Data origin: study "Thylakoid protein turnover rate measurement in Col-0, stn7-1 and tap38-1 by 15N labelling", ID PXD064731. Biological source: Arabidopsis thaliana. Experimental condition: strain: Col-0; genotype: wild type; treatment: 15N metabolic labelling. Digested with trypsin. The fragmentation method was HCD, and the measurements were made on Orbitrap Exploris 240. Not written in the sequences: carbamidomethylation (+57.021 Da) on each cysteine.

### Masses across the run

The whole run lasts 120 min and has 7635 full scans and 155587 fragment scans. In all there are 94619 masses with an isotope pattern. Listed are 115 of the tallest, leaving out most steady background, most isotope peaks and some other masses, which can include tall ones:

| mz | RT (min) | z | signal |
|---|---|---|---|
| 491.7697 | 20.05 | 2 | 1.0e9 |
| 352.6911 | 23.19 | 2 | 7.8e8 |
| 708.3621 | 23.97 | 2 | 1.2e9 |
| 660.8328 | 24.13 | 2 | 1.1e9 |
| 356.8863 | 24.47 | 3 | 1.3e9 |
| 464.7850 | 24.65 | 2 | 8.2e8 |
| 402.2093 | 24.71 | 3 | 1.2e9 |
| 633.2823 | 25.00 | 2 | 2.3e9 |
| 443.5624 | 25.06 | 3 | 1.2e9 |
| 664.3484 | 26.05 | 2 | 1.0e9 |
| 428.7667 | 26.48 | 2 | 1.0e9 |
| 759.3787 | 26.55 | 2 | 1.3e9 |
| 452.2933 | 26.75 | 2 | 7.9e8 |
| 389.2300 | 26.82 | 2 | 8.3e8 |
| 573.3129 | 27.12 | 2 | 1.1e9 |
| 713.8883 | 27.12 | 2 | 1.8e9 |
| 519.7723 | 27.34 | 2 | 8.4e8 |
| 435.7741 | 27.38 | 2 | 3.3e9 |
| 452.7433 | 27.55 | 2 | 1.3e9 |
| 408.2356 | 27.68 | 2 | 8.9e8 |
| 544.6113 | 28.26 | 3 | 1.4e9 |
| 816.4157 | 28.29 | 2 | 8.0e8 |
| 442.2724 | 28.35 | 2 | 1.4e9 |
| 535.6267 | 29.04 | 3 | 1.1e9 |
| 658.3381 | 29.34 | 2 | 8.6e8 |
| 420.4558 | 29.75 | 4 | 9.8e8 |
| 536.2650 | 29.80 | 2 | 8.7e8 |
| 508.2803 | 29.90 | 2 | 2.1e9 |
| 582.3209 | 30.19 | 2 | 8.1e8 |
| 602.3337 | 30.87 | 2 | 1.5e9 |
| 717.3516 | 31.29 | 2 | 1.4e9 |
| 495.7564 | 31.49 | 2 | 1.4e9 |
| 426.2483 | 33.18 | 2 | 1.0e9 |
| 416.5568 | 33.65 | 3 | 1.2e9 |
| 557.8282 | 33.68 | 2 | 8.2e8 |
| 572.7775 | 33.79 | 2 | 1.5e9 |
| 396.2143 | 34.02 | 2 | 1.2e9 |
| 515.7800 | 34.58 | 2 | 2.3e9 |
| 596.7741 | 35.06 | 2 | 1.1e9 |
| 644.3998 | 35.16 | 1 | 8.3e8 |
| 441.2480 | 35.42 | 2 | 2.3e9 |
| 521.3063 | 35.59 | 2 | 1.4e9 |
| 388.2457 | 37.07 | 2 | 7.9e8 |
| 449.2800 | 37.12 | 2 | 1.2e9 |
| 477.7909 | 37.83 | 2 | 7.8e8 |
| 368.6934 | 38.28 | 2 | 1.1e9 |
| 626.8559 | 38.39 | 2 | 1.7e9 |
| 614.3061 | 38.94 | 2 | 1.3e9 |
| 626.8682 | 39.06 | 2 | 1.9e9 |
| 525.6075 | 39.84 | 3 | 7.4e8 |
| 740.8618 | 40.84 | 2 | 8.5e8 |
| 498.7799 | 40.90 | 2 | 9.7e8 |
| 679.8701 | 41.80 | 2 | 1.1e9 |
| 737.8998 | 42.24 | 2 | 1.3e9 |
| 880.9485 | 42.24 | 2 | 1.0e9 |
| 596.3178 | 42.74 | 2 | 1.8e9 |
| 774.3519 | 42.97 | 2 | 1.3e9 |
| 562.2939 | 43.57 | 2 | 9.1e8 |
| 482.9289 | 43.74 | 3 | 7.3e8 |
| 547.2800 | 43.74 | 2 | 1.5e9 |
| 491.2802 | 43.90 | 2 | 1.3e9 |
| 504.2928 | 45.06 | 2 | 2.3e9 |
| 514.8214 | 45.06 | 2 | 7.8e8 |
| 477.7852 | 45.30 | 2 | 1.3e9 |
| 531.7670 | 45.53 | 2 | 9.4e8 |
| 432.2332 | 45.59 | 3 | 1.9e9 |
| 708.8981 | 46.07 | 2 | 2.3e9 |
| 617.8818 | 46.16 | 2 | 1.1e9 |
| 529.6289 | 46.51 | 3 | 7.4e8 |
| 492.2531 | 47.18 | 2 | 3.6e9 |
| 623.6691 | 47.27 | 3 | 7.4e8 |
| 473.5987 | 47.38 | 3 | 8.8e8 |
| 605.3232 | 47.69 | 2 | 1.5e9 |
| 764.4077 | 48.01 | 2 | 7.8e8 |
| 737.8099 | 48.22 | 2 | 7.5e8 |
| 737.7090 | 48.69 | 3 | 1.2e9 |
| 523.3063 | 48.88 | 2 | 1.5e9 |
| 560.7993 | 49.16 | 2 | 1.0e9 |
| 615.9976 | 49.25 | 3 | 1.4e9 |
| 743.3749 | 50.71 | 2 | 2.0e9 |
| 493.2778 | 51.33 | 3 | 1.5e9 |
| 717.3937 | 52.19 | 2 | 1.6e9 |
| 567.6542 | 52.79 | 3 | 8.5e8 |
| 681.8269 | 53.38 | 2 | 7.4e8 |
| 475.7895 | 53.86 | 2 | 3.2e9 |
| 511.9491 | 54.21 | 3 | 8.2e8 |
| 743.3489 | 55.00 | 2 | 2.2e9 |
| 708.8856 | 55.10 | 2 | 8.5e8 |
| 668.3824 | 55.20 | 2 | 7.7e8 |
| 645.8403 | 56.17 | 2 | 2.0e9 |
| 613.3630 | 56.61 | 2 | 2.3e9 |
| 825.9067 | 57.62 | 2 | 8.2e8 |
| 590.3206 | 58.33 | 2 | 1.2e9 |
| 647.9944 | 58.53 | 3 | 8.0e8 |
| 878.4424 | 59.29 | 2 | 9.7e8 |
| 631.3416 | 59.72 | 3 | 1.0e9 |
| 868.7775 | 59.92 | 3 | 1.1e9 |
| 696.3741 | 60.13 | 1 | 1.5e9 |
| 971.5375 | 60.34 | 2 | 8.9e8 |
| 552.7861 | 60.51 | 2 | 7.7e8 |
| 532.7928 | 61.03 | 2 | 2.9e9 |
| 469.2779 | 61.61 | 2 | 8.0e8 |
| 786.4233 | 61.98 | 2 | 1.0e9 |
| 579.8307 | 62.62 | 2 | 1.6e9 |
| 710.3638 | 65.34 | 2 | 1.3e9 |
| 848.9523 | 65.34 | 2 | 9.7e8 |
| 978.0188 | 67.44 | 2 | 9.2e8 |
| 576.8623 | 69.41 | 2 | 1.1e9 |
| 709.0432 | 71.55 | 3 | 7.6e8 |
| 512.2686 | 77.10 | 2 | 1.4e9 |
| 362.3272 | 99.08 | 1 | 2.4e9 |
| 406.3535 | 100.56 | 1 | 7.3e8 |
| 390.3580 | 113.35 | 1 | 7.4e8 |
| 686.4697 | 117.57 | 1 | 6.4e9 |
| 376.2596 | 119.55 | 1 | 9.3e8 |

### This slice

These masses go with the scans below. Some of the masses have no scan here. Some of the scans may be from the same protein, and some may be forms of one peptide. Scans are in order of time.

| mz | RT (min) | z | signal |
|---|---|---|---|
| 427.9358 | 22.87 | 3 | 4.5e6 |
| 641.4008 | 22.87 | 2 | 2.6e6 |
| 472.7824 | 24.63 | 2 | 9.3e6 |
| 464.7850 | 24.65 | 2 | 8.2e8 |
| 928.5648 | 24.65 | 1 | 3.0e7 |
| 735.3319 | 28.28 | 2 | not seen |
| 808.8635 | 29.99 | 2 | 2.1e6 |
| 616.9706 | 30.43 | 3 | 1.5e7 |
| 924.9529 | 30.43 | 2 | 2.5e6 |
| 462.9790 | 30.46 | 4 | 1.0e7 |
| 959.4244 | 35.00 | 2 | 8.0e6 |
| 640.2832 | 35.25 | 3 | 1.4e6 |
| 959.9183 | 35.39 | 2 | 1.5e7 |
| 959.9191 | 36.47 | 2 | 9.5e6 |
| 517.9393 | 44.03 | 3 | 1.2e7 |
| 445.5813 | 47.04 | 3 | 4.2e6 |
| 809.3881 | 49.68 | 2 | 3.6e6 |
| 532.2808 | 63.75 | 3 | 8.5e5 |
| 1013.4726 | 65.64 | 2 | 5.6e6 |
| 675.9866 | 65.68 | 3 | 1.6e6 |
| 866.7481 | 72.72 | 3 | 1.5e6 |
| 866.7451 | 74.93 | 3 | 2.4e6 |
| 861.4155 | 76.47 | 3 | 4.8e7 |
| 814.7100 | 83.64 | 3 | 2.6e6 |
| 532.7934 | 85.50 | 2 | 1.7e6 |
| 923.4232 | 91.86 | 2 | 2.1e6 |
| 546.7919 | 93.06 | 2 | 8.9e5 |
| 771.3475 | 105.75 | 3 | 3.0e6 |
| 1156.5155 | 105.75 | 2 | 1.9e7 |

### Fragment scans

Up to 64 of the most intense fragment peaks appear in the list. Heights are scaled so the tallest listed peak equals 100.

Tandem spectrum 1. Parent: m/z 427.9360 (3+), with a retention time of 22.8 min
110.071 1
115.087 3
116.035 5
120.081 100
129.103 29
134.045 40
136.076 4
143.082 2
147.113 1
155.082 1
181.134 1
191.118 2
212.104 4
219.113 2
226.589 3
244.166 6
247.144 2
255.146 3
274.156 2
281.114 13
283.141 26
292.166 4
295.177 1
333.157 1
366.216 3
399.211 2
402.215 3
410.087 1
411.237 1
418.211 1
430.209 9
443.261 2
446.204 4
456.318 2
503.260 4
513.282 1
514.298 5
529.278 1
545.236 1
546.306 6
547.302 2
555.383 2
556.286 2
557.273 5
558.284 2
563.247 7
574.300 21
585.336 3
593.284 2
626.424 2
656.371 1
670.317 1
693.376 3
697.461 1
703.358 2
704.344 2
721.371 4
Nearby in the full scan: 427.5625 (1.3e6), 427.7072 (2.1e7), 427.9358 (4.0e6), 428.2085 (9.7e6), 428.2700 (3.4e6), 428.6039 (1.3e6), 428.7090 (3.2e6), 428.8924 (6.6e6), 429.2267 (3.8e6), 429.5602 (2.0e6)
Fragment matches: 129.10 = y1-H2O, 244.17 = y2, 514.30 = y5, 585.34 = y6, 443.26 = y4, 626.42 = b6, 555.38 = b5, 456.32 = b4, 697.46 = b7, 147.11 = y1, 656.37 = y7
Candidates: {"KTLIVAAAAAQPK": "high"}
Source protein: Chlorophyll a-b binding protein, chloroplastic (AN1_LOCUS1714, A0A654EA44)

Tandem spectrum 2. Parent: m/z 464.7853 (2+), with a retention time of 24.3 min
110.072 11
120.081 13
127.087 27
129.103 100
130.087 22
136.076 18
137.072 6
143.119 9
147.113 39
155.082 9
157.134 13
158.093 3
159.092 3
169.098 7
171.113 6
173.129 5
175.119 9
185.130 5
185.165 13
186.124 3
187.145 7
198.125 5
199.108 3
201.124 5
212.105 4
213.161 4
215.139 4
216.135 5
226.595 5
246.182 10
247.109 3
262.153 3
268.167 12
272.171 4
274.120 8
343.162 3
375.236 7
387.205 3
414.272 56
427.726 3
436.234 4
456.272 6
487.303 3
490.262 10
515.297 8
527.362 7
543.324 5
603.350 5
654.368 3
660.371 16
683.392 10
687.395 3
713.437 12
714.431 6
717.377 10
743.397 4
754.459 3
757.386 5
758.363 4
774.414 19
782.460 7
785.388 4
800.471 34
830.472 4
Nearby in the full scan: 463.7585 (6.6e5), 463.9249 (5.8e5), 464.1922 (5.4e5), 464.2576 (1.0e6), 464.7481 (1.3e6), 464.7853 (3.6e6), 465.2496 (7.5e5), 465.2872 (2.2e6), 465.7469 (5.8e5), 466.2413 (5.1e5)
Fragment matches: 129.10 = y1-H2O, 414.27 = y4, 147.11 = y1, 800.47 = y7, 130.09 = y1-NH3, 268.17 = int PAV, 713.44 = y6, 246.18 = y2, 683.39 = b6, 515.30 = b4, 527.36 = y5, 782.46 = b7, 456.27 = precursor-NH3++, 216.14 = b2, 198.13 = b2-H2O, 387.21 = int SWI, 199.11 = b2-NH3, 487.30 = a4, 159.09 = imm. W, 754.46 = a7
Candidates: {"KSWIPAVK": "very high"}
Source protein: Chlorophyll a-b binding protein, chloroplastic (AN1_LOCUS1714, A0A654EA44)
Probable second peptide in the scan: GPNGLDLSR, 2+, precursor 464.75. Ions: 155.08 = b2, 175.12 = y1, 262.15 = y2, 375.24 = y3, 490.26 = y4, 603.35 = y5, 660.37 = y6, 774.41 = y7

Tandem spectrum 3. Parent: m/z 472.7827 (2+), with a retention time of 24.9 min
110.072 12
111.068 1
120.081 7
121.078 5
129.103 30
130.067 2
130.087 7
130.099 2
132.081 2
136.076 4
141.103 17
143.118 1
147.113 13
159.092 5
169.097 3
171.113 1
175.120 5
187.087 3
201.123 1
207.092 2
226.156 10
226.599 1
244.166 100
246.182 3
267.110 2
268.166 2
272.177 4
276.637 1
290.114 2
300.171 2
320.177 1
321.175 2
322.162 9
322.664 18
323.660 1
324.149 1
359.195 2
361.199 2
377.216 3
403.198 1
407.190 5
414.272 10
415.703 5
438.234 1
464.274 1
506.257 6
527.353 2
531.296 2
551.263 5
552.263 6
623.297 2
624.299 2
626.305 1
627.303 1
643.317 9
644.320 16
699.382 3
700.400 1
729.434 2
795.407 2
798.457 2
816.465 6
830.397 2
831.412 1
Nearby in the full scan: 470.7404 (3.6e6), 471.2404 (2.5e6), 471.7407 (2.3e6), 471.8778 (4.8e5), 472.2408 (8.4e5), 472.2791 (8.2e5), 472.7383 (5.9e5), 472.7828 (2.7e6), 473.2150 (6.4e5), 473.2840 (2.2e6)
Fragment matches: 129.10 = y1-H2O, 147.11 = y1, 414.27 = y4, 130.09 = y1-NH3, 816.47 = y7, 159.09 = imm. W, 699.38 = b6, 246.18 = y2, 527.35 = y5, 531.30 = b4, 729.43 = y6, 798.46 = b7, 464.27 = precursor-NH3++
Candidates: {"KSW[Oxidation]IPAVK": "low"}
Source protein: Chlorophyll a-b binding protein, chloroplastic (AN1_LOCUS1714, A0A654EA44), if the peptide is right

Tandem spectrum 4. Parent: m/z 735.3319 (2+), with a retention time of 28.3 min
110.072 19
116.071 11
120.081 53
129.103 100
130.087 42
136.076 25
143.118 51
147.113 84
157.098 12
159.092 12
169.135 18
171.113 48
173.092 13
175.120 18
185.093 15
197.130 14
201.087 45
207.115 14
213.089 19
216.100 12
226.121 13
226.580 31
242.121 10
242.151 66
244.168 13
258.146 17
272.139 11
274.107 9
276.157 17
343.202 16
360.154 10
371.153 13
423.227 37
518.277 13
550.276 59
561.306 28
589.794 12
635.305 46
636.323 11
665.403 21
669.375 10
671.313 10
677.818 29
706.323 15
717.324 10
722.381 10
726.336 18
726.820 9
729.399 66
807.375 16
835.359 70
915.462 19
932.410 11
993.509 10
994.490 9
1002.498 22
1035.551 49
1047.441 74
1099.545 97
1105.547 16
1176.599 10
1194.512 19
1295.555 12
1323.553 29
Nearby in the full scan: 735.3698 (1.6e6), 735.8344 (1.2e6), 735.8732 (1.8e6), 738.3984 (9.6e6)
Fragment matches: 129.10 = y1-H2O, 147.11 = y1, 1047.44 = b9, 835.36 = b7, 120.08 = imm. F, 635.31 = y5, 130.09 = y1-NH3, 423.23 = y3, 677.82 = y11++, 1323.55 = b11, 136.08 = imm. Y, 1194.51 = b10, 726.34 = precursor-H2O++, 258.15 = y2-H2O, 276.16 = y2, 706.32 = b6, 1295.56 = a11, 932.41 = b8, 272.14 = b2, 360.15 = int PDF, 726.82 = precursor-NH3++
Candidates: {"N[Deamidated]RDGVYEPDFEK": "very high"}
Source protein: Chlorophyll a-b binding protein, chloroplastic (AN1_LOCUS1714, A0A654EA44)

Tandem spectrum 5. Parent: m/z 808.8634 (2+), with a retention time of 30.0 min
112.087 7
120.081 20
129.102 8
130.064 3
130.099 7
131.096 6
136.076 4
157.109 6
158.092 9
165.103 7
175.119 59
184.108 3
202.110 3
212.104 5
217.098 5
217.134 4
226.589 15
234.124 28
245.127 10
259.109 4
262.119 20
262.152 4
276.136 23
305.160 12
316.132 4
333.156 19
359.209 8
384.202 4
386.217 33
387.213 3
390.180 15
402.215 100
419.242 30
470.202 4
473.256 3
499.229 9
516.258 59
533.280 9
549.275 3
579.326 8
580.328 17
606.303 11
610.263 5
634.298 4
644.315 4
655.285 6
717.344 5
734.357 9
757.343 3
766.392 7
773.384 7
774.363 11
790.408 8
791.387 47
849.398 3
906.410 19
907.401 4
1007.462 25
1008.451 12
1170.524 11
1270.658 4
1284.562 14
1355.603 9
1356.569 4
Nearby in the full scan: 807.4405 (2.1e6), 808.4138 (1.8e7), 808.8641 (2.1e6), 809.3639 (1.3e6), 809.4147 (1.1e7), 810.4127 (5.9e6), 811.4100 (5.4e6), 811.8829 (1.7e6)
Fragment matches: 175.12 = y1, 386.22 = y4, 234.12 = a2, 1007.46 = y10, 262.12 = b2, 120.08 = imm. F, 906.41 = y9, 333.16 = b3, 1284.56 = y12, 305.16 = a3, 1170.52 = y11, 606.30 = y6, 1355.60 = y13, 734.36 = y7, 158.09 = y1-NH3, 112.09 = imm. R-NH3, 157.11 = y1-H2O, 717.34 = y7-NH3, 610.26 = b5, 212.10 = int PGG, 316.13 = b3-NH3, 136.08 = imm. Y, 549.28 = y5, 849.40 = y8
Candidates: {"NFANYTGDQGYPGGR": "very high"}
Source protein: Chlorophyll a-b binding protein, chloroplastic (AN1_LOCUS1714, A0A654EA44)

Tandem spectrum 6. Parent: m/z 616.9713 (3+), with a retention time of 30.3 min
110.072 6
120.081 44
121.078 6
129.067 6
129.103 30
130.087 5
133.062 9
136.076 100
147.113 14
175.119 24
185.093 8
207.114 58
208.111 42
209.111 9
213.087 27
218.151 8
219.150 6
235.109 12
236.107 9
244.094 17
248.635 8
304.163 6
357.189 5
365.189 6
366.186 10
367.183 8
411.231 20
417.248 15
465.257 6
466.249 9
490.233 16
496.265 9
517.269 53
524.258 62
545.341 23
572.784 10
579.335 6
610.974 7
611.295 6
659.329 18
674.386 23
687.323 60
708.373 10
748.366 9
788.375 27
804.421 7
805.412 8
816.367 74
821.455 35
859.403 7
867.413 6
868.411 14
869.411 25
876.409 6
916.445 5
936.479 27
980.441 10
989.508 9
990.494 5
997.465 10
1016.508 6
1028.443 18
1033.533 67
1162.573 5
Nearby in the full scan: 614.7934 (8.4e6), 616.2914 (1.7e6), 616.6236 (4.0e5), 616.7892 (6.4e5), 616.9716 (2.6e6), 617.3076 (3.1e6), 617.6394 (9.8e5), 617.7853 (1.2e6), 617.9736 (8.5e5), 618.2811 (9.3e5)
Fragment matches: 136.08 = imm. Y, 816.37 = b7, 1033.53 = y8, 524.26 = b5, 687.32 = b6, 517.27 = y8++, 120.08 = imm. F, 821.46 = y6, 213.09 = int PD, 936.48 = y7, 788.38 = a7, 175.12 = y1, 545.34 = y4, 674.39 = y5, 411.23 = y6++, 659.33 = a6, 1028.44 = b9, 417.25 = y3, 572.78 = y9-H2O++, 496.27 = a5, 185.09 = int PD-CO, 804.42 = y6-NH3, 304.16 = y2, 611.30 = precursor-NH3+++, 1016.51 = y8-NH3, 1162.57 = y9
Candidates: {"NRD[Dehydrated]GVYEPDFEKLER": "high"}
Source protein: Chlorophyll a-b binding protein, chloroplastic (AN1_LOCUS1714, A0A654EA44)

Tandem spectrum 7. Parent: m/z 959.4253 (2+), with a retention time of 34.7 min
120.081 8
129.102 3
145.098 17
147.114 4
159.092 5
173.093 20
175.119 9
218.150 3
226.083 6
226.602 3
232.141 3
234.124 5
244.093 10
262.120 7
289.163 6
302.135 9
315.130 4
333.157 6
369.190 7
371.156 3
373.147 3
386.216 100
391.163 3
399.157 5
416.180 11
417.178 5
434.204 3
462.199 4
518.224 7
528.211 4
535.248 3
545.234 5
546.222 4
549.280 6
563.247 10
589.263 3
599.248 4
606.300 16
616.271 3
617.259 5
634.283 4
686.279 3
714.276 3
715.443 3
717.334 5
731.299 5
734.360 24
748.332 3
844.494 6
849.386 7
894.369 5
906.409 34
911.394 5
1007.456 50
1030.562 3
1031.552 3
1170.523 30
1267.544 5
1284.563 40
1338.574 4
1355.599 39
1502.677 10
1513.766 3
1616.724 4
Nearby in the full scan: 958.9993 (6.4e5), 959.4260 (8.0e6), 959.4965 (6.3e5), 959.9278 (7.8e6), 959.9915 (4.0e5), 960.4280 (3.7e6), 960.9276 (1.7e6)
Against scan 5, this peptide measures about 301.12 Da heavier. Shared peaks include scan 5's y6, y7, y8, y9, y10, y11, y12 and y13. Shifted by that mass: that scan's b2 to 563.25 (b5 here), b3 to 634.28 (b6 here), b5 to 911.39 (b8 here).
Fragment matches: 386.22 = y4, 1007.46 = y10, 1284.56 = y12, 1355.60 = y13, 906.41 = y9, 1170.52 = y11, 734.36 = y7, 173.09 = b2, 145.10 = a2, 606.30 = y6, 416.18 = b4, 563.25 = b5, 1502.68 = y14, 244.09 = int EN, 175.12 = y1, 302.14 = b3, 120.08 = imm. F, 849.39 = y8, 369.19 = y4-NH3, 262.12 = int NF, 549.28 = y5, 289.16 = y3, 226.08 = int EN-H2O, 333.16 = int NFA, 234.12 = int NF-CO, 911.39 = b8, 617.26 = b6-NH3, 717.33 = y7-NH3, 399.16 = b4-NH3, 731.30 = b7-NH3, 1267.54 = y12-NH3, 894.37 = b8-NH3, 545.23 = b5-H2O, 546.22 = b5-NH3, 1616.72 = y15, 634.28 = b6, 462.20 = int AENF, 315.13 = int AEN, 1338.57 = y13-NH3, 616.27 = b6-H2O, 232.14 = y2, 391.16 = int ENF, 748.33 = b7
Candidates: {"TAENFANYTGDQGYPGGR": "very high"}
Source protein: Chlorophyll a-b binding protein, chloroplastic (AN1_LOCUS1714, A0A654EA44)

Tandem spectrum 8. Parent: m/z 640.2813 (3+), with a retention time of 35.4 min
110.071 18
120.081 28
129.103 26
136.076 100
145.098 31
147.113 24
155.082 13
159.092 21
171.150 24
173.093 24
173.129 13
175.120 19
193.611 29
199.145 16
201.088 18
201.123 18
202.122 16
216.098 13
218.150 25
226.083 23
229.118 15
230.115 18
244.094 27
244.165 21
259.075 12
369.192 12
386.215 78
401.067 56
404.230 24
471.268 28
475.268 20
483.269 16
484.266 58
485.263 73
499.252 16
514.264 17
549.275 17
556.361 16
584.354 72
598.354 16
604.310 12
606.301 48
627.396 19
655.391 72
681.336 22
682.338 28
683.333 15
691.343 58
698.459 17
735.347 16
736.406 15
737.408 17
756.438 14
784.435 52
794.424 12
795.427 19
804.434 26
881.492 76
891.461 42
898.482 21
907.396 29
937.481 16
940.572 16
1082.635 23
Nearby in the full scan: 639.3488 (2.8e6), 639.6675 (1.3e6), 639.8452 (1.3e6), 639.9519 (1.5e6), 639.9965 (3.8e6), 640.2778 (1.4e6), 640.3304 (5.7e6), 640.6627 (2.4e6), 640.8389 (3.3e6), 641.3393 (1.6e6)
Relative to scan 7, this peptide measures about 0.99 Da heavier. Recurring here: scan 7's b2, y1, y4, y5 and y6. Moved by the same mass: that scan's y7 to 735.35, y9 to 907.40.
Fragment matches: 136.08 = imm. Y, 386.22 = y4, 606.30 = y6, 145.10 = a2, 907.40 = y9, 193.61 = y4++, 120.08 = imm. F, 173.09 = b2, 175.12 = y1, 549.28 = y5, 735.35 = y7, 155.08 = b2-H2O, 369.19 = y4-NH3
Candidates: {"TAENFANYTGDQ[Deamidated]GYPGGR": "high"}
Source protein: Chlorophyll a-b binding protein, chloroplastic (AN1_LOCUS1714, A0A654EA44)

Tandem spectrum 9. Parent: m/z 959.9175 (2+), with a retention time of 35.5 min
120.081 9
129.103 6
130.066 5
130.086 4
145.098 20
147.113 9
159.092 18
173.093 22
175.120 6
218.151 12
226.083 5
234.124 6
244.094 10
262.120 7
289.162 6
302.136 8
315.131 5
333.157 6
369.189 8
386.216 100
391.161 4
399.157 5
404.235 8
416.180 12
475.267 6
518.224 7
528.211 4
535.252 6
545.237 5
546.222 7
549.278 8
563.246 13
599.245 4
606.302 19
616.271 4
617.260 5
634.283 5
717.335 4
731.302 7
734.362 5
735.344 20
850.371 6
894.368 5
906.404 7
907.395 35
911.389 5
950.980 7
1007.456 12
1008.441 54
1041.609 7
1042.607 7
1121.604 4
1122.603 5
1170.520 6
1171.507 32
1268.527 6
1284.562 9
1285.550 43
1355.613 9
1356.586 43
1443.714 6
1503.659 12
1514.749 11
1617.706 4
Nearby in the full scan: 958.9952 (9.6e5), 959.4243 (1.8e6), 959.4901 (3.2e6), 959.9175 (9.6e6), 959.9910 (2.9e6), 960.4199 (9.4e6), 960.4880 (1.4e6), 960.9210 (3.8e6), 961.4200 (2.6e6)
Same neutral mass as scan 8, at another charge and at about the same time. The peaks in common include that scan's b2, y1, y4, y5, y6, y7 and y9.
Fragment matches: 386.22 = y4, 1008.44 = y10, 1356.59 = y13, 1285.55 = y12, 907.40 = y9, 1171.51 = y11, 173.09 = b2, 145.10 = a2, 735.34 = y7, 606.30 = y6, 563.25 = b5, 416.18 = b4, 1503.66 = y14, 244.09 = int EN, 120.08 = imm. F, 302.14 = b3, 369.19 = y4-NH3, 549.28 = y5, 546.22 = b5-NH3, 262.12 = int NF, 731.30 = b7-NH3, 234.12 = int NF-CO, 175.12 = y1, 289.16 = y3, 1268.53 = y12-NH3, 850.37 = y8, 333.16 = int NFA, 535.25 = a5, 911.39 = b8, 545.24 = b5-H2O, 617.26 = b6-NH3, 315.13 = int AEN, 894.37 = b8-NH3, 226.08 = int EN-H2O, 399.16 = b4-NH3, 634.28 = b6, 1617.71 = y15, 391.16 = int ENF, 616.27 = b6-H2O
Candidates: {"TAENFANYTGDQ[Deamidated]GYPGGR": "very high"}
Source protein: Chlorophyll a-b binding protein, chloroplastic (AN1_LOCUS1714, A0A654EA44)

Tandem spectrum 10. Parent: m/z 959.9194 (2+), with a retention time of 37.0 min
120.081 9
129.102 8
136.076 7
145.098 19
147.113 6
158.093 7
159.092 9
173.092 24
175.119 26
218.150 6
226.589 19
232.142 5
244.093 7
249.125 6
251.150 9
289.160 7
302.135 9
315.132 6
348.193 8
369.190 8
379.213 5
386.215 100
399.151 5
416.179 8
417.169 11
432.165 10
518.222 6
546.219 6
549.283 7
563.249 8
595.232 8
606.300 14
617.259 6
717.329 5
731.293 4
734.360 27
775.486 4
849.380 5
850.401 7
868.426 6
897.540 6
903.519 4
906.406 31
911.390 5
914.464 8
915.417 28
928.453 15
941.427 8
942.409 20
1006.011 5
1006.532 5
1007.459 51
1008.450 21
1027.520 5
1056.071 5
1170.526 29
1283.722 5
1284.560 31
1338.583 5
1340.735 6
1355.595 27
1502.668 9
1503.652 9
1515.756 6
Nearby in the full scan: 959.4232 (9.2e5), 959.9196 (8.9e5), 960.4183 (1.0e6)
Fragment matches: 386.22 = y4, 1007.46 = y10, 1284.56 = y12, 906.41 = y9, 1170.53 = y11, 734.36 = y7, 1355.60 = y13, 175.12 = y1, 173.09 = b2, 145.10 = a2, 606.30 = y6, 120.08 = imm. F, 1502.67 = y14, 302.14 = b3, 563.25 = b5, 369.19 = y4-NH3, 416.18 = b4, 244.09 = int EN, 136.08 = imm. Y, 289.16 = y3, 549.28 = y5, 158.09 = y1-NH3, 546.22 = b5-NH3, 617.26 = b6-NH3, 315.13 = int AEN, 849.38 = y8, 232.14 = y2, 1338.58 = y13-NH3, 911.39 = b8, 399.15 = b4-NH3, 717.33 = y7-NH3, 731.29 = b7-NH3
Candidates: {"TAENFANYTGDQGYPGGR picked at isotope +1": "high"}
Source protein: Chlorophyll a-b binding protein, chloroplastic (AN1_LOCUS1714, A0A654EA44)

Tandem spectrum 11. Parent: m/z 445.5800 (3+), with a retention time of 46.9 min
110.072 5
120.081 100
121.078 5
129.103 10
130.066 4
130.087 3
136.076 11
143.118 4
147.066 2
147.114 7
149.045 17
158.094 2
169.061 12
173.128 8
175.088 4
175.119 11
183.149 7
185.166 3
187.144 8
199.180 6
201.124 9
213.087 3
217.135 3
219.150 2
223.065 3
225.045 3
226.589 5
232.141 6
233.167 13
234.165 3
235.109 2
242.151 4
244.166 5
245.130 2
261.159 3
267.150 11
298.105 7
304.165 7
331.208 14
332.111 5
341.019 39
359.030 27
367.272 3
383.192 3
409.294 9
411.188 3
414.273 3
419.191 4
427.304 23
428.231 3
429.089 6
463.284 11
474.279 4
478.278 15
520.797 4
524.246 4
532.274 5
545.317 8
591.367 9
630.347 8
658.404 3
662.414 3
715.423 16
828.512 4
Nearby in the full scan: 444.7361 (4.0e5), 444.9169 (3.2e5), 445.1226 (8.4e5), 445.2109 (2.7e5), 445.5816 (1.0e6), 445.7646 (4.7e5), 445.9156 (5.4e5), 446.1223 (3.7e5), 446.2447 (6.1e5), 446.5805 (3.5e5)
Fragment matches: 120.08 = imm. F, 715.42 = y7, 463.28 = y9++, 175.12 = y1, 267.15 = a2, 545.32 = y5, 474.28 = y4, 828.51 = y8, 520.80 = y10++, 242.15 = int GLA, 383.19 = int DPLG, 658.40 = y6, 158.09 = y1-NH3
Candidates: {"FFDPLGLAGKNR": "very high"}
Source protein: Chlorophyll a-b binding protein, chloroplastic (AN1_LOCUS1714, A0A654EA44)

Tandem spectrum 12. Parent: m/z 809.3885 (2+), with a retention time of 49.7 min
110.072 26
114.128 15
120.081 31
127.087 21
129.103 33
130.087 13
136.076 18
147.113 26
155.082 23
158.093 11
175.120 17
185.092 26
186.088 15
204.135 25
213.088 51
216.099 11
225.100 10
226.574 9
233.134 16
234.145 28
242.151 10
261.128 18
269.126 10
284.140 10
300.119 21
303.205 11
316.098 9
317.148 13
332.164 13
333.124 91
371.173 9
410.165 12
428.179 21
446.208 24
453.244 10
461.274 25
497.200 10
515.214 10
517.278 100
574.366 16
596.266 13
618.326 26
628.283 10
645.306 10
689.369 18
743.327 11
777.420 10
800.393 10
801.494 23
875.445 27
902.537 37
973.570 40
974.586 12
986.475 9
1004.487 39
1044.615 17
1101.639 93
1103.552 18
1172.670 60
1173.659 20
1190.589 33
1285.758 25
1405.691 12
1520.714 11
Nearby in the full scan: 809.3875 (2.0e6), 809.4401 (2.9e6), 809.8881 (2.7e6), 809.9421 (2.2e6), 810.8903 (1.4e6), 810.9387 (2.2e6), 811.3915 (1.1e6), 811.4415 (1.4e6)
Fragment matches: 517.28 = y4, 213.09 = b2, 1004.49 = y8, 1190.59 = y10, 129.10 = y1-H2O, 234.15 = y2, 875.45 = y7, 147.11 = y1, 618.33 = y5, 185.09 = a2, 428.18 = b4, 300.12 = b3, 1103.55 = y9, 689.37 = y6, 596.27 = b6-H2O, 130.09 = y1-NH3, 410.17 = b4-H2O, 1405.69 = y12, 743.33 = b7, 1520.71 = y13, 515.21 = b5, 497.20 = b5-H2O, 986.48 = y8-H2O, 371.17 = int PWS
Candidates: {"PDSQSVEWATPWSK": "very high"}
Source protein: Chlorophyll a-b binding protein, chloroplastic (AN1_LOCUS1714, A0A654EA44)

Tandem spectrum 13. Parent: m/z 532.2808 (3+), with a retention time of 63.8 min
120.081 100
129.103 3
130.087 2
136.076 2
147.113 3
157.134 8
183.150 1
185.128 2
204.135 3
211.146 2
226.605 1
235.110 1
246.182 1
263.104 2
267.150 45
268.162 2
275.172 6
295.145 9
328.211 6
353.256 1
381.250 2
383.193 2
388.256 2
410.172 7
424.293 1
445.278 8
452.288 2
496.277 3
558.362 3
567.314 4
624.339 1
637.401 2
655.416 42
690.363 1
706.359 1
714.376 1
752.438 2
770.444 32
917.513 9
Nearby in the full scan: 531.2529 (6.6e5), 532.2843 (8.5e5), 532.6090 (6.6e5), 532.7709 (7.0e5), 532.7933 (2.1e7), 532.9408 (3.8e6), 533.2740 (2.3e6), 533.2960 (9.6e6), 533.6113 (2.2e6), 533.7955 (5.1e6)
Fragment matches: 120.08 = imm. F, 267.15 = int FF-CO, 655.42 = y7, 770.44 = y8, 295.15 = int FF, 917.51 = y9, 157.13 = int LA-CO, 445.28 = y5, 410.17 = int FFD, 275.17 = y3, 328.21 = y7++, 147.11 = y1, 558.36 = y6, 204.14 = y2, 129.10 = y1-H2O, 136.08 = imm. Y, 388.26 = y4, 452.29 = int PLGLA, 381.25 = int PLGL, 383.19 = int DPLG, 130.09 = y1-NH3, 263.10 = int FD, 185.13 = int LA, 752.44 = y8-H2O, 211.15 = int PL, 183.15 = int PL-CO, 235.11 = int FD-CO
Candidates: {"YPGGRFFDPLGLAGK": "high"}
Source protein: Chlorophyll a-b binding protein, chloroplastic (AN1_LOCUS1714, A0A654EA44)

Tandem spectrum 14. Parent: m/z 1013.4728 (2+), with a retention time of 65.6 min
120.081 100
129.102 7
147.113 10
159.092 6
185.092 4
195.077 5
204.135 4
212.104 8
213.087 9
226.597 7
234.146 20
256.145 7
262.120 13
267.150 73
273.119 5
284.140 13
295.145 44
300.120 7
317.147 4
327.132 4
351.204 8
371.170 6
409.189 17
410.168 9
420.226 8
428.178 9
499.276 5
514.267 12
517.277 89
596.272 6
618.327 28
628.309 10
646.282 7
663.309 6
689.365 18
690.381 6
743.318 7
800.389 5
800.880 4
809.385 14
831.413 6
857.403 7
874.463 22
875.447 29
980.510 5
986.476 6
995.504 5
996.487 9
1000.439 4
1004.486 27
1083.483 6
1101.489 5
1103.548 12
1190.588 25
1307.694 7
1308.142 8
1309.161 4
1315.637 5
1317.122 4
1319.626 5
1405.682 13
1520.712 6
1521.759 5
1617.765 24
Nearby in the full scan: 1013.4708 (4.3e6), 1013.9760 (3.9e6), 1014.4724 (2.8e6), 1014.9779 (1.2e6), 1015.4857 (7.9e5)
Compared with scan 12, the neutral mass is about 408.17 Da heavier. Recurring here: scan 12's y5, y6, y7, y8, y9, y10, y12 and y13.
Fragment matches: 120.08 = imm. F, 517.28 = y4, 267.15 = a2, 295.15 = b2, 875.45 = y7, 618.33 = y5, 1004.49 = y8, 1190.59 = y10, 1617.77 = y14, 234.15 = y2, 689.37 = y6, 409.19 = b3, 809.39 = y14++, 262.12 = int FN, 284.14 = int PW, 1405.68 = y12, 1103.55 = y9, 147.11 = y1, 213.09 = int PD, 428.18 = int PDSQ, 212.10 = int NP, 420.23 = y3, 129.10 = y1-H2O, 256.15 = int PW-CO, 300.12 = int PDS, 857.40 = y15-H2O++, 159.09 = imm. W, 1520.71 = y13, 986.48 = y8-H2O, 327.13 = int NPD, 185.09 = int PD-CO
Candidates: {"FFNPDSQSVEWATPWSK": "very high"}
Source protein: Chlorophyll a-b binding protein, chloroplastic (AN1_LOCUS1714, A0A654EA44)

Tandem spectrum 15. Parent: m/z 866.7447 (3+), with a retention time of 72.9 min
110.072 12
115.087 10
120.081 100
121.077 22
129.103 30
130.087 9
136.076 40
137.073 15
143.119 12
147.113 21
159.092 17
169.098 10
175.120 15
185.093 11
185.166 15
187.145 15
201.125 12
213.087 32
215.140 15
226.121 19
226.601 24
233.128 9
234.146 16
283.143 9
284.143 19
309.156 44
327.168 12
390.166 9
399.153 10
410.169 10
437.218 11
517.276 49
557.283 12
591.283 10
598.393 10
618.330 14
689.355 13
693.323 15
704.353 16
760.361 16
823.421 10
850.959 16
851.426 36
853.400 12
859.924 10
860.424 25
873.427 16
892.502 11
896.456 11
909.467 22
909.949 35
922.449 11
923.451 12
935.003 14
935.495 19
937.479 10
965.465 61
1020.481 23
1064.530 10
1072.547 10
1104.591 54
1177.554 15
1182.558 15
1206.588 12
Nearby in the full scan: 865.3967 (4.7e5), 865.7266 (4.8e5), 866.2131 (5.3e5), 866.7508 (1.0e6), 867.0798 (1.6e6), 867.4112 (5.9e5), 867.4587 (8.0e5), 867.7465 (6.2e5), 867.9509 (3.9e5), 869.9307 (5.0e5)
Relative to scan 14, the neutral mass is about 572.28 Da heavier. The peaks in common include that scan's y1, y2, y4, y5 and y6.
Fragment matches: 120.08 = imm. F, 965.47 = b7, 517.28 = y4, 851.43 = b6, 129.10 = y1-H2O, 1020.48 = y8, 147.11 = y1, 159.09 = imm. W, 873.43 = y7-H2O, 234.15 = y2, 704.35 = b5, 1177.55 = b9, 618.33 = y5, 689.36 = y6, 557.28 = b4, 1206.59 = y10, 437.22 = y7-H2O++, 410.17 = int DFF, 823.42 = a6, 130.09 = y1-NH3
Candidates: {"RWVDFFNPDSQSVEW[Oxidation]ATPWSK": "moderate"}
Source protein: Chlorophyll a-b binding protein, chloroplastic (AN1_LOCUS1714, A0A654EA44), if the peptide is right

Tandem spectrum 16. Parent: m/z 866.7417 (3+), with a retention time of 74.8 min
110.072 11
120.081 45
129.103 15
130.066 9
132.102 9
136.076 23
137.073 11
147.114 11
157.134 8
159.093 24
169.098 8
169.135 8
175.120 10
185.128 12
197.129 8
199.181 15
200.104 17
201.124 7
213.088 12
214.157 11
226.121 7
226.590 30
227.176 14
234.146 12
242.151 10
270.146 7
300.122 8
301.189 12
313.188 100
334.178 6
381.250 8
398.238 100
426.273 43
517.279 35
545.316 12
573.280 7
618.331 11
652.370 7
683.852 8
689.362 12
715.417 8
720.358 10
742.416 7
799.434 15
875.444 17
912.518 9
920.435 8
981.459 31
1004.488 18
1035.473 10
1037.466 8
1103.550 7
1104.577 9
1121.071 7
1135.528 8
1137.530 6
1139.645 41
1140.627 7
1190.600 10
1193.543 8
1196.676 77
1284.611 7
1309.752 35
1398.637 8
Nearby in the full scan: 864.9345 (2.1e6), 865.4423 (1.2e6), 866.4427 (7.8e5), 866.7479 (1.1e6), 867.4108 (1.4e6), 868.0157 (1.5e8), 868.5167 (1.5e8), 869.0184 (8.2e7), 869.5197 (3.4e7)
Relative to scan 14, this peptide measures about 572.27 Da heavier. Shared peaks include scan 14's y2, y4, y5, y6, y7, y8, y9 and y10. Moved by the same mass: that scan's b3 to 981.46 (b7 here).
Fragment matches: 120.08 = imm. F, 517.28 = y4, 981.46 = b7, 159.09 = imm. W, 1004.49 = y8, 875.44 = y7, 129.10 = y1-H2O, 689.36 = y6, 234.15 = y2, 147.11 = y1, 618.33 = y5, 1190.60 = y10, 1193.54 = b9, 300.12 = int PDS, 573.28 = b4, 270.15 = int ATP, 1103.55 = y9
Candidates: {"RW[Oxidation]VDFFNPDSQSVEWATPWSK": "moderate"}
Source protein: Chlorophyll a-b binding protein, chloroplastic (AN1_LOCUS1714, A0A654EA44), if the peptide is right

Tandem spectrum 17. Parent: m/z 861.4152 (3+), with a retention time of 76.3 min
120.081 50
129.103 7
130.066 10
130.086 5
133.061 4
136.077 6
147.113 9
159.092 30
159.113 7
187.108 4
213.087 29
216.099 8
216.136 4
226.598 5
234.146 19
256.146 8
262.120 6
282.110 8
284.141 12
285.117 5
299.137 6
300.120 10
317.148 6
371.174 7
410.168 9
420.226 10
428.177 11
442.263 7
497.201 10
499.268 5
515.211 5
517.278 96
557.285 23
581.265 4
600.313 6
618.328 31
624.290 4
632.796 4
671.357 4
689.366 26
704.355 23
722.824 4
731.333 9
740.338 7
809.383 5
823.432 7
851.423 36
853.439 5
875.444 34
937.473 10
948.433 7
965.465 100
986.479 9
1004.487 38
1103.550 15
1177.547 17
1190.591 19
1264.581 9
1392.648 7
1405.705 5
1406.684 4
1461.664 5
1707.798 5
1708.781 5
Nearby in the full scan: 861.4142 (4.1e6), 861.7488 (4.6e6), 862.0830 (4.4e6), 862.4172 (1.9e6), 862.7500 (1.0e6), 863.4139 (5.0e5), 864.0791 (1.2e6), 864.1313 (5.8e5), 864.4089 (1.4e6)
Compared with scan 14, this peptide measures about 556.29 Da heavier. Shared peaks include that scan's y4, y5, y6, y7, y8, y9, y10 and y14++. Moved by the same mass: that scan's b2 to 851.42 (b6 here), b3 to 965.47 (b7 here).
Fragment matches: 965.47 = b7, 517.28 = y4, 120.08 = imm. F, 1004.49 = y8, 851.42 = b6, 875.44 = y7, 618.33 = y5, 159.09 = imm. W, 213.09 = int PD, 689.37 = y6, 557.29 = b4, 704.36 = b5, 234.15 = y2, 1190.59 = y10, 1177.55 = b9, 1103.55 = y9, 284.14 = int PW, 428.18 = int PDSQ, 937.47 = a7, 420.23 = y3, 300.12 = int PDS, 731.33 = b12-H2O++, 1264.58 = b10, 986.48 = y8-H2O, 147.11 = y1, 256.15 = int PW-CO, 282.11 = int PDS-H2O, 216.10 = int SQ, 371.17 = int PWS, 442.26 = b3, 1392.65 = b11, 948.43 = b7-NH3, 159.11 = int SV-CO, 823.43 = a6, 740.34 = b12++, 129.10 = y1-H2O, 262.12 = int FN, 600.31 = y5-H2O, 1707.80 = b14, 1461.66 = b12-H2O, 499.27 = y4-H2O, 130.09 = y1-NH3, 809.38 = y14++, 515.21 = int PDSQS, 632.80 = b10++, 187.11 = int SV, 671.36 = y6-H2O, 216.14 = y2-H2O
Candidates: {"RWVDFFNPDSQSVEWATPWSK": "very high"}
Source protein: Chlorophyll a-b binding protein, chloroplastic (AN1_LOCUS1714, A0A654EA44)

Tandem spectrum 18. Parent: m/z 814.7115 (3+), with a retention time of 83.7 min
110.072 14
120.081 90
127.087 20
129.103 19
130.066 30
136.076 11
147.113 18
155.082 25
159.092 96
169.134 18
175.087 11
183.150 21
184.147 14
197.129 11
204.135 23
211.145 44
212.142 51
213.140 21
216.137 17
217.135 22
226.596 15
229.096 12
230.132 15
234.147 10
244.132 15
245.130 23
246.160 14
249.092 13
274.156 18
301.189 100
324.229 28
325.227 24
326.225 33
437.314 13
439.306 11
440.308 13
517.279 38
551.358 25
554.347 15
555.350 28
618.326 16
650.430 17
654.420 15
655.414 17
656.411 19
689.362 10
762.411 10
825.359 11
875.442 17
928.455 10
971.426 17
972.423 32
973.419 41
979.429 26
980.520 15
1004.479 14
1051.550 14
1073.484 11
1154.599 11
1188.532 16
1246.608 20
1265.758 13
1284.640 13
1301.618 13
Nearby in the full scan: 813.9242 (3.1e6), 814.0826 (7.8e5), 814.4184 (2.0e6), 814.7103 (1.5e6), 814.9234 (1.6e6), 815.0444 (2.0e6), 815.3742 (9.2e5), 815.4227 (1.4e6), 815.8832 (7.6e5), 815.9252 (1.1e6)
Fragment matches: 159.09 = imm. W, 120.08 = imm. F, 517.28 = y4, 129.10 = y1-H2O, 274.16 = a2, 147.11 = y1, 875.44 = y7, 216.14 = y2-H2O, 618.33 = y5, 1004.48 = y8, 1301.62 = y11-NH3, 175.09 = a1, 825.36 = b6, 689.36 = y6, 234.15 = y2
Candidates: {"W[Oxidation]VDFFNPDSQSVEWATPWSK": "very low"}
Source protein: Chlorophyll a-b binding protein, chloroplastic (AN1_LOCUS1714, A0A654EA44), if the peptide is right

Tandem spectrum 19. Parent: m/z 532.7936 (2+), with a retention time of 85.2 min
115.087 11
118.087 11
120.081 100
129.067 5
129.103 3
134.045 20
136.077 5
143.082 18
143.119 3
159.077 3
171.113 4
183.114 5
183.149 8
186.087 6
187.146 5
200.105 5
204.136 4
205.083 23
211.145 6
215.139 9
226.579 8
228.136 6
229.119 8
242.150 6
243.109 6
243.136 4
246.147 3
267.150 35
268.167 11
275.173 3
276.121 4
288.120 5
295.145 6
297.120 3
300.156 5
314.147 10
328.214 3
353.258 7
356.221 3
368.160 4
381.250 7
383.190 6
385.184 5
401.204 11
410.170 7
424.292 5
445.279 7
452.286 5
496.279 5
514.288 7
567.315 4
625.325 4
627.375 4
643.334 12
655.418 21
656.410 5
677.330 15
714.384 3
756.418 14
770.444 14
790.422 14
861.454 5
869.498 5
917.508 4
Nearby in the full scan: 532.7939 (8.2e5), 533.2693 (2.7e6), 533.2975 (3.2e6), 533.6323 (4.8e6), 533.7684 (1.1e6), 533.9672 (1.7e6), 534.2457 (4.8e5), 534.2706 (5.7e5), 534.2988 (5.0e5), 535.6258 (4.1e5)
Against scan 11, the neutral mass is about 270.15 Da lighter. Shifted by that mass, divided by the ion's charge: scan 11's y4 to 204.14 (y2 here), y5 to 275.17 (y3 here), y7 to 445.28 (y5 here), y9++ to 328.21 (y7++ here).
Fragment matches: 120.08 = imm. F, 267.15 = a2, 655.42 = y7, 677.33 = b6, 770.44 = y8, 790.42 = b7, 268.17 = int PLG, 183.15 = int PL-CO, 410.17 = b3, 381.25 = int PLGL, 445.28 = y5, 295.15 = b2, 211.15 = int PL, 242.15 = int GLA, 861.45 = b8, 452.29 = int PLGLA, 129.07 = int AG, 917.51 = y9, 171.11 = int LG, 204.14 = y2, 143.12 = int LG-CO, 328.21 = y7++, 275.17 = y3, 129.10 = y1-H2O
Candidates: {"FFDPLGLAGK": "very high"}
Source protein: Chlorophyll a-b binding protein, chloroplastic (AN1_LOCUS1714, A0A654EA44)
Probable second peptide in the scan: ITGEILEIVAGANAQV, 3+, precursor 533.30. Ions: 118.09 = y1, 215.14 = b2, 246.15 = y2, 401.20 = b4, 514.29 = b5, 627.38 = b6, 756.42 = b7, 869.50 = b8

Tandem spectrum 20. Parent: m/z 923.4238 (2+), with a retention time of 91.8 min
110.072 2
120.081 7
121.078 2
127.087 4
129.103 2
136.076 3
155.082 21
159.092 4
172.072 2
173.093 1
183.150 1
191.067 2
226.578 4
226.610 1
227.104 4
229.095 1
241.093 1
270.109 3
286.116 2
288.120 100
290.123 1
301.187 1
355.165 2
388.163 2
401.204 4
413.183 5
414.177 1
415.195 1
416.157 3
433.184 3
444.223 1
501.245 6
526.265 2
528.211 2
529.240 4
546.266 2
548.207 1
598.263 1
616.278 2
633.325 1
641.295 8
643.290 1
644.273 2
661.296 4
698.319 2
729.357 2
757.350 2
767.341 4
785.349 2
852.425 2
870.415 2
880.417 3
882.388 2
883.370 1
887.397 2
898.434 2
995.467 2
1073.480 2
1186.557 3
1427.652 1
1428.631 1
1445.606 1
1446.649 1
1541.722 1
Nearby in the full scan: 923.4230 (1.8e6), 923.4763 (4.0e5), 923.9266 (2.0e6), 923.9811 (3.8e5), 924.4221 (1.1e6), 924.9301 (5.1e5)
Fragment matches: 288.12 = y3, 155.08 = int PG, 641.30 = int PEWLD, 120.08 = imm. F, 413.18 = int PEW, 401.20 = y4, 661.30 = b7, 227.10 = int PE, 159.09 = imm. W, 127.09 = int PG-CO, 529.24 = b6-NH3, 270.11 = y3-H2O, 416.16 = b5-NH3, 433.18 = b5, 1186.56 = b11, 1073.48 = b10, 887.40 = b9, 546.27 = b6, 286.12 = b4, 526.27 = int PEWL, 644.27 = b7-NH3, 528.21 = int DPEW, 698.32 = int PEWLDG, 191.07 = y2, 172.07 = b3, 643.29 = b7-H2O, 229.10 = int GGN
Candidates: {"GGGNFLDPEWLDGSLPGD": "very high"}
Source protein: Chlorophyll a-b binding protein, chloroplastic (AN1_LOCUS1714, A0A654EA44)

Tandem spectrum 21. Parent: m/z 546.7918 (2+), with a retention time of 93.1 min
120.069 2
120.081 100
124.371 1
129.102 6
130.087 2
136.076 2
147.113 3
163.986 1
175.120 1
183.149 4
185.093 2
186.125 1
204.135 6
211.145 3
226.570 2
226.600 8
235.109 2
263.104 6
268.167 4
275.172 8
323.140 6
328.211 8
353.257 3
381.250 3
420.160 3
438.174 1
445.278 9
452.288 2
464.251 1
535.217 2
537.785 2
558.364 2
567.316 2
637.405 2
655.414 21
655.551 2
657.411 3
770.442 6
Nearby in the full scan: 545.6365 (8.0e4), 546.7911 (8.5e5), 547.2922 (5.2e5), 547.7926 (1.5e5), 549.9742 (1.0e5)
Relative to scan 19, the neutral mass is about 28.00 Da heavier. Shared peaks include that scan's y2, y3, y5, y7, y7++ and y8. Moved by the same mass: that scan's b2 to 323.14.
Fragment matches: 120.08 = imm. F, 655.41 = y7, 445.28 = y5, 328.21 = y7++, 275.17 = y3, 129.10 = y1-H2O, 204.14 = y2, 323.14 = b2, 263.10 = int FD, 770.44 = y8, 268.17 = int PLG, 183.15 = int PL-CO, 381.25 = int PLGL, 211.15 = int PL, 147.11 = y1, 420.16 = b3-H2O, 452.29 = int PLGLA, 558.36 = y6, 235.11 = int FD-CO, 130.09 = y1-NH3, 535.22 = b4, 537.79 = precursor-H2O++, 186.13 = y2-H2O
Candidates: {"[Formyl]-FFDPLGLAGK": "high"}
Source protein: Chlorophyll a-b binding protein, chloroplastic (AN1_LOCUS1714, A0A654EA44)

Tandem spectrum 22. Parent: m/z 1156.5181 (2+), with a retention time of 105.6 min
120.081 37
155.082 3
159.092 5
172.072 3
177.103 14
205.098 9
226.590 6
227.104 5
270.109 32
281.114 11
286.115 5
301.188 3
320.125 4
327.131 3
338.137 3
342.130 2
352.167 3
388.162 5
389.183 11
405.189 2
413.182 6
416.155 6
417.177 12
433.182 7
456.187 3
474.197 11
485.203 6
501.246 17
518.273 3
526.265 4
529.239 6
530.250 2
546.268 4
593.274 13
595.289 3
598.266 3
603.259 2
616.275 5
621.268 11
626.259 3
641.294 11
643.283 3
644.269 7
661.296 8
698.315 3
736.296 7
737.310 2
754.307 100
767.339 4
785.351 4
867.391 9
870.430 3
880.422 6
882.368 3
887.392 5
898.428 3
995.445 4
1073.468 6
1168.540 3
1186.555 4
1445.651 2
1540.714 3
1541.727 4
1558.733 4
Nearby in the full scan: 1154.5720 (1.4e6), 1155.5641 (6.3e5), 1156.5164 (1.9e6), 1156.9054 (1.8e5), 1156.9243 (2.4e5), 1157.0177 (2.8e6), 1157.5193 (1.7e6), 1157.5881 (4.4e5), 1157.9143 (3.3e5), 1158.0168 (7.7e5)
Relative to scan 20, the neutral mass is about 466.19 Da heavier. Recurring here: that scan's b3, b4, b5, b6, b7, b9, b10 and b11. Shifted by that mass: that scan's y3 to 754.31 (y7 here), y4 to 867.39 (y8 here).
Fragment matches: 754.31 = y7, 120.08 = imm. F, 270.11 = int PGD, 177.10 = int FG-CO, 417.18 = int PGDF, 474.20 = int PGDFG, 641.29 = int PEWLD, 621.27 = int PGDFGF, 281.11 = y2, 867.39 = y8, 205.10 = int FG, 661.30 = b7, 433.18 = b5, 736.30 = y7-H2O, 644.27 = b7-NH3, 416.16 = b5-NH3, 1073.47 = b10, 529.24 = b6-NH3, 413.18 = int PEW, 485.20 = y4, 227.10 = int PE, 286.12 = b4, 887.39 = b9, 159.09 = imm. W, 320.13 = y3-H2O, 1558.73 = b15, 546.27 = b6, 1186.56 = b11, 1541.73 = b15-H2O M+1, 526.27 = int PEWL, 352.17 = int FGF, 643.28 = b7-H2O, 172.07 = b3, 1540.71 = b15-H2O, 338.14 = y3, 518.27 = a6, 698.32 = int PEWLDG, 155.08 = int PG, 1168.54 = b11-H2O, 405.19 = a5, 342.13 = int DPE
Candidates: {"GGGNFLDPEWLDGSLPGDFGFD": "very high"}
Source protein: Chlorophyll a-b binding protein, chloroplastic (AN1_LOCUS1714, A0A654EA44)

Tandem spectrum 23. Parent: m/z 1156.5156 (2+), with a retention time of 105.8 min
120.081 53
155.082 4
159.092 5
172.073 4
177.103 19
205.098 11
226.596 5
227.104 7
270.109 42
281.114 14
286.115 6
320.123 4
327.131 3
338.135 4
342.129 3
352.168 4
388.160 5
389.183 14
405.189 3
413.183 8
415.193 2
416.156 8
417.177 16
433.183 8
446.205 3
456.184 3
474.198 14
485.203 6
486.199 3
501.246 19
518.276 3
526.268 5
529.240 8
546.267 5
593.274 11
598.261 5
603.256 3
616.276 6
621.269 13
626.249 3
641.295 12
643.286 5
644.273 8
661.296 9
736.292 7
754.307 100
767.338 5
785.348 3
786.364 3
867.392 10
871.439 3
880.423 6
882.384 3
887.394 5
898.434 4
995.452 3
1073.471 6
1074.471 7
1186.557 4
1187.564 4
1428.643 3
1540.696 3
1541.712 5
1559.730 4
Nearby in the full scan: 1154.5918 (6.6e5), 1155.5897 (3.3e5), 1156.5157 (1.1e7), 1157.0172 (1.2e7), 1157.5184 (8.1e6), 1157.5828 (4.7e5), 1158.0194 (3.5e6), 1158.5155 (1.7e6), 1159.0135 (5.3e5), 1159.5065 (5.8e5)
Same precursor as scan 22 and at about the same time. Recurring here: that scan's b9, b10, b11, y2, y3, y4, y7 and y8.
Fragment matches: 754.31 = y7, 120.08 = imm. F, 270.11 = int PGD, 177.10 = int FG-CO, 417.18 = int PGDF, 474.20 = int PGDFG, 281.11 = y2, 621.27 = int PGDFGF, 641.30 = int PEWLD, 205.10 = int FG, 867.39 = y8, 661.30 = b7, 644.27 = b7-NH3, 529.24 = b6-NH3, 416.16 = b5-NH3, 433.18 = b5, 413.18 = int PEW, 736.29 = y7-H2O, 227.10 = int PE, 1074.47 = b10 M+1, 485.20 = y4, 286.12 = b4, 1073.47 = b10, 546.27 = b6, 159.09 = imm. W, 887.39 = b9, 526.27 = int PEWL, 643.29 = b7-H2O, 1541.71 = b15-NH3, 1187.56 = b11 M+1, 320.12 = y3-H2O, 352.17 = int FGF, 172.07 = b3, 338.14 = y3, 1186.56 = b11, 155.08 = int PG, 405.19 = a5, 342.13 = int DPE, 518.28 = a6, 1540.70 = b15-H2O
Candidates: {"GGGNFLDPEWLDGSLPGDFGFD": "very high"}
Source protein: Chlorophyll a-b binding protein, chloroplastic (AN1_LOCUS1714, A0A654EA44)

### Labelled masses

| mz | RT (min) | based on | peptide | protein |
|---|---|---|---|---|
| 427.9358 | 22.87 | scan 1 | KTLIVAAAAAQPK | Chlorophyll a-b binding protein, chloroplastic (A0A654EA44) |
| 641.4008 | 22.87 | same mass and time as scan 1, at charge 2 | KTLIVAAAAAQPK | Chlorophyll a-b binding protein, chloroplastic (A0A654EA44) |
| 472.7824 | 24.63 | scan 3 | KSW[Oxidation]IPAVK (only a guess) | Chlorophyll a-b binding protein, chloroplastic (A0A654EA44), if the peptide is right |
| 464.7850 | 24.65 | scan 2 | KSWIPAVK | Chlorophyll a-b binding protein, chloroplastic (A0A654EA44) |
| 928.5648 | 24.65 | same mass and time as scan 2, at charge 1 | KSWIPAVK | Chlorophyll a-b binding protein, chloroplastic (A0A654EA44) |
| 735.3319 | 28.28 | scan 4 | N[Deamidated]RDGVYEPDFEK | Chlorophyll a-b binding protein, chloroplastic (A0A654EA44) |
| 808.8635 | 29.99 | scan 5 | NFANYTGDQGYPGGR | Chlorophyll a-b binding protein, chloroplastic (A0A654EA44) |
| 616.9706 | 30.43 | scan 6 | NRD[Dehydrated]GVYEPDFEKLER | Chlorophyll a-b binding protein, chloroplastic (A0A654EA44) |
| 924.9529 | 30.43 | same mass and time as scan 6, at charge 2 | NRD[Dehydrated]GVYEPDFEKLER | Chlorophyll a-b binding protein, chloroplastic (A0A654EA44) |
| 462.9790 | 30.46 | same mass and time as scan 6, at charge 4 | NRD[Dehydrated]GVYEPDFEKLER | Chlorophyll a-b binding protein, chloroplastic (A0A654EA44) |
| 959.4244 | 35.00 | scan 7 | TAENFANYTGDQGYPGGR | Chlorophyll a-b binding protein, chloroplastic (A0A654EA44) |
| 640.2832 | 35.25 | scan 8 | TAENFANYTGDQ[Deamidated]GYPGGR | Chlorophyll a-b binding protein, chloroplastic (A0A654EA44) |
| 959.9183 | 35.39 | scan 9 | TAENFANYTGDQ[Deamidated]GYPGGR | Chlorophyll a-b binding protein, chloroplastic (A0A654EA44) |
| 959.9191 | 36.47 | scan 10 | TAENFANYTGDQGYPGGR picked at isotope +1 | Chlorophyll a-b binding protein, chloroplastic (A0A654EA44) |
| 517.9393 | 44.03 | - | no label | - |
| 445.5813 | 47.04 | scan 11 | FFDPLGLAGKNR | Chlorophyll a-b binding protein, chloroplastic (A0A654EA44) |
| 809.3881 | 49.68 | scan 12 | PDSQSVEWATPWSK | Chlorophyll a-b binding protein, chloroplastic (A0A654EA44) |
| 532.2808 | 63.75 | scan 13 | YPGGRFFDPLGLAGK | Chlorophyll a-b binding protein, chloroplastic (A0A654EA44) |
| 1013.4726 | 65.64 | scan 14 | FFNPDSQSVEWATPWSK | Chlorophyll a-b binding protein, chloroplastic (A0A654EA44) |
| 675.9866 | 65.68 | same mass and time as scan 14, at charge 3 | FFNPDSQSVEWATPWSK | Chlorophyll a-b binding protein, chloroplastic (A0A654EA44) |
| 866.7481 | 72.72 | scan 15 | RWVDFFNPDSQSVEW[Oxidation]ATPWSK (uncertain) | Chlorophyll a-b binding protein, chloroplastic (A0A654EA44), if the peptide is right |
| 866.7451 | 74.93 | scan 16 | RW[Oxidation]VDFFNPDSQSVEWATPWSK (uncertain) | Chlorophyll a-b binding protein, chloroplastic (A0A654EA44), if the peptide is right |
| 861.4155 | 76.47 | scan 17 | RWVDFFNPDSQSVEWATPWSK | Chlorophyll a-b binding protein, chloroplastic (A0A654EA44) |
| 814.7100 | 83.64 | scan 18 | W[Oxidation]VDFFNPDSQSVEWATPWSK (only a guess) | Chlorophyll a-b binding protein, chloroplastic (A0A654EA44), if the peptide is right |
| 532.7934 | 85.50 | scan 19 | FFDPLGLAGK | Chlorophyll a-b binding protein, chloroplastic (A0A654EA44) |
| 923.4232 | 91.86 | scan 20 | GGGNFLDPEWLDGSLPGD | Chlorophyll a-b binding protein, chloroplastic (A0A654EA44) |
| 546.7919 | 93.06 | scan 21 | [Formyl]-FFDPLGLAGK | Chlorophyll a-b binding protein, chloroplastic (A0A654EA44) |
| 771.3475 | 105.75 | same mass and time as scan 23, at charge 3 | GGGNFLDPEWLDGSLPGDFGFD | Chlorophyll a-b binding protein, chloroplastic (A0A654EA44) |
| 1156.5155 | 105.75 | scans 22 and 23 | GGGNFLDPEWLDGSLPGDFGFD | Chlorophyll a-b binding protein, chloroplastic (A0A654EA44) |

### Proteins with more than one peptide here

- Scans 1, 2, 4, 5, 6, 7, 8, 9, 10, 11, 12, 13, 14, 17, 19, 20, 21, 22 and 23: 14 peptides of Chlorophyll a-b binding protein, chloroplastic (AN1_LOCUS1714, A0A654EA44). These scans cover residues 42-84 and 160-223 of its 258 residues. Scans 3, 15, 16 and 18 may belong here too.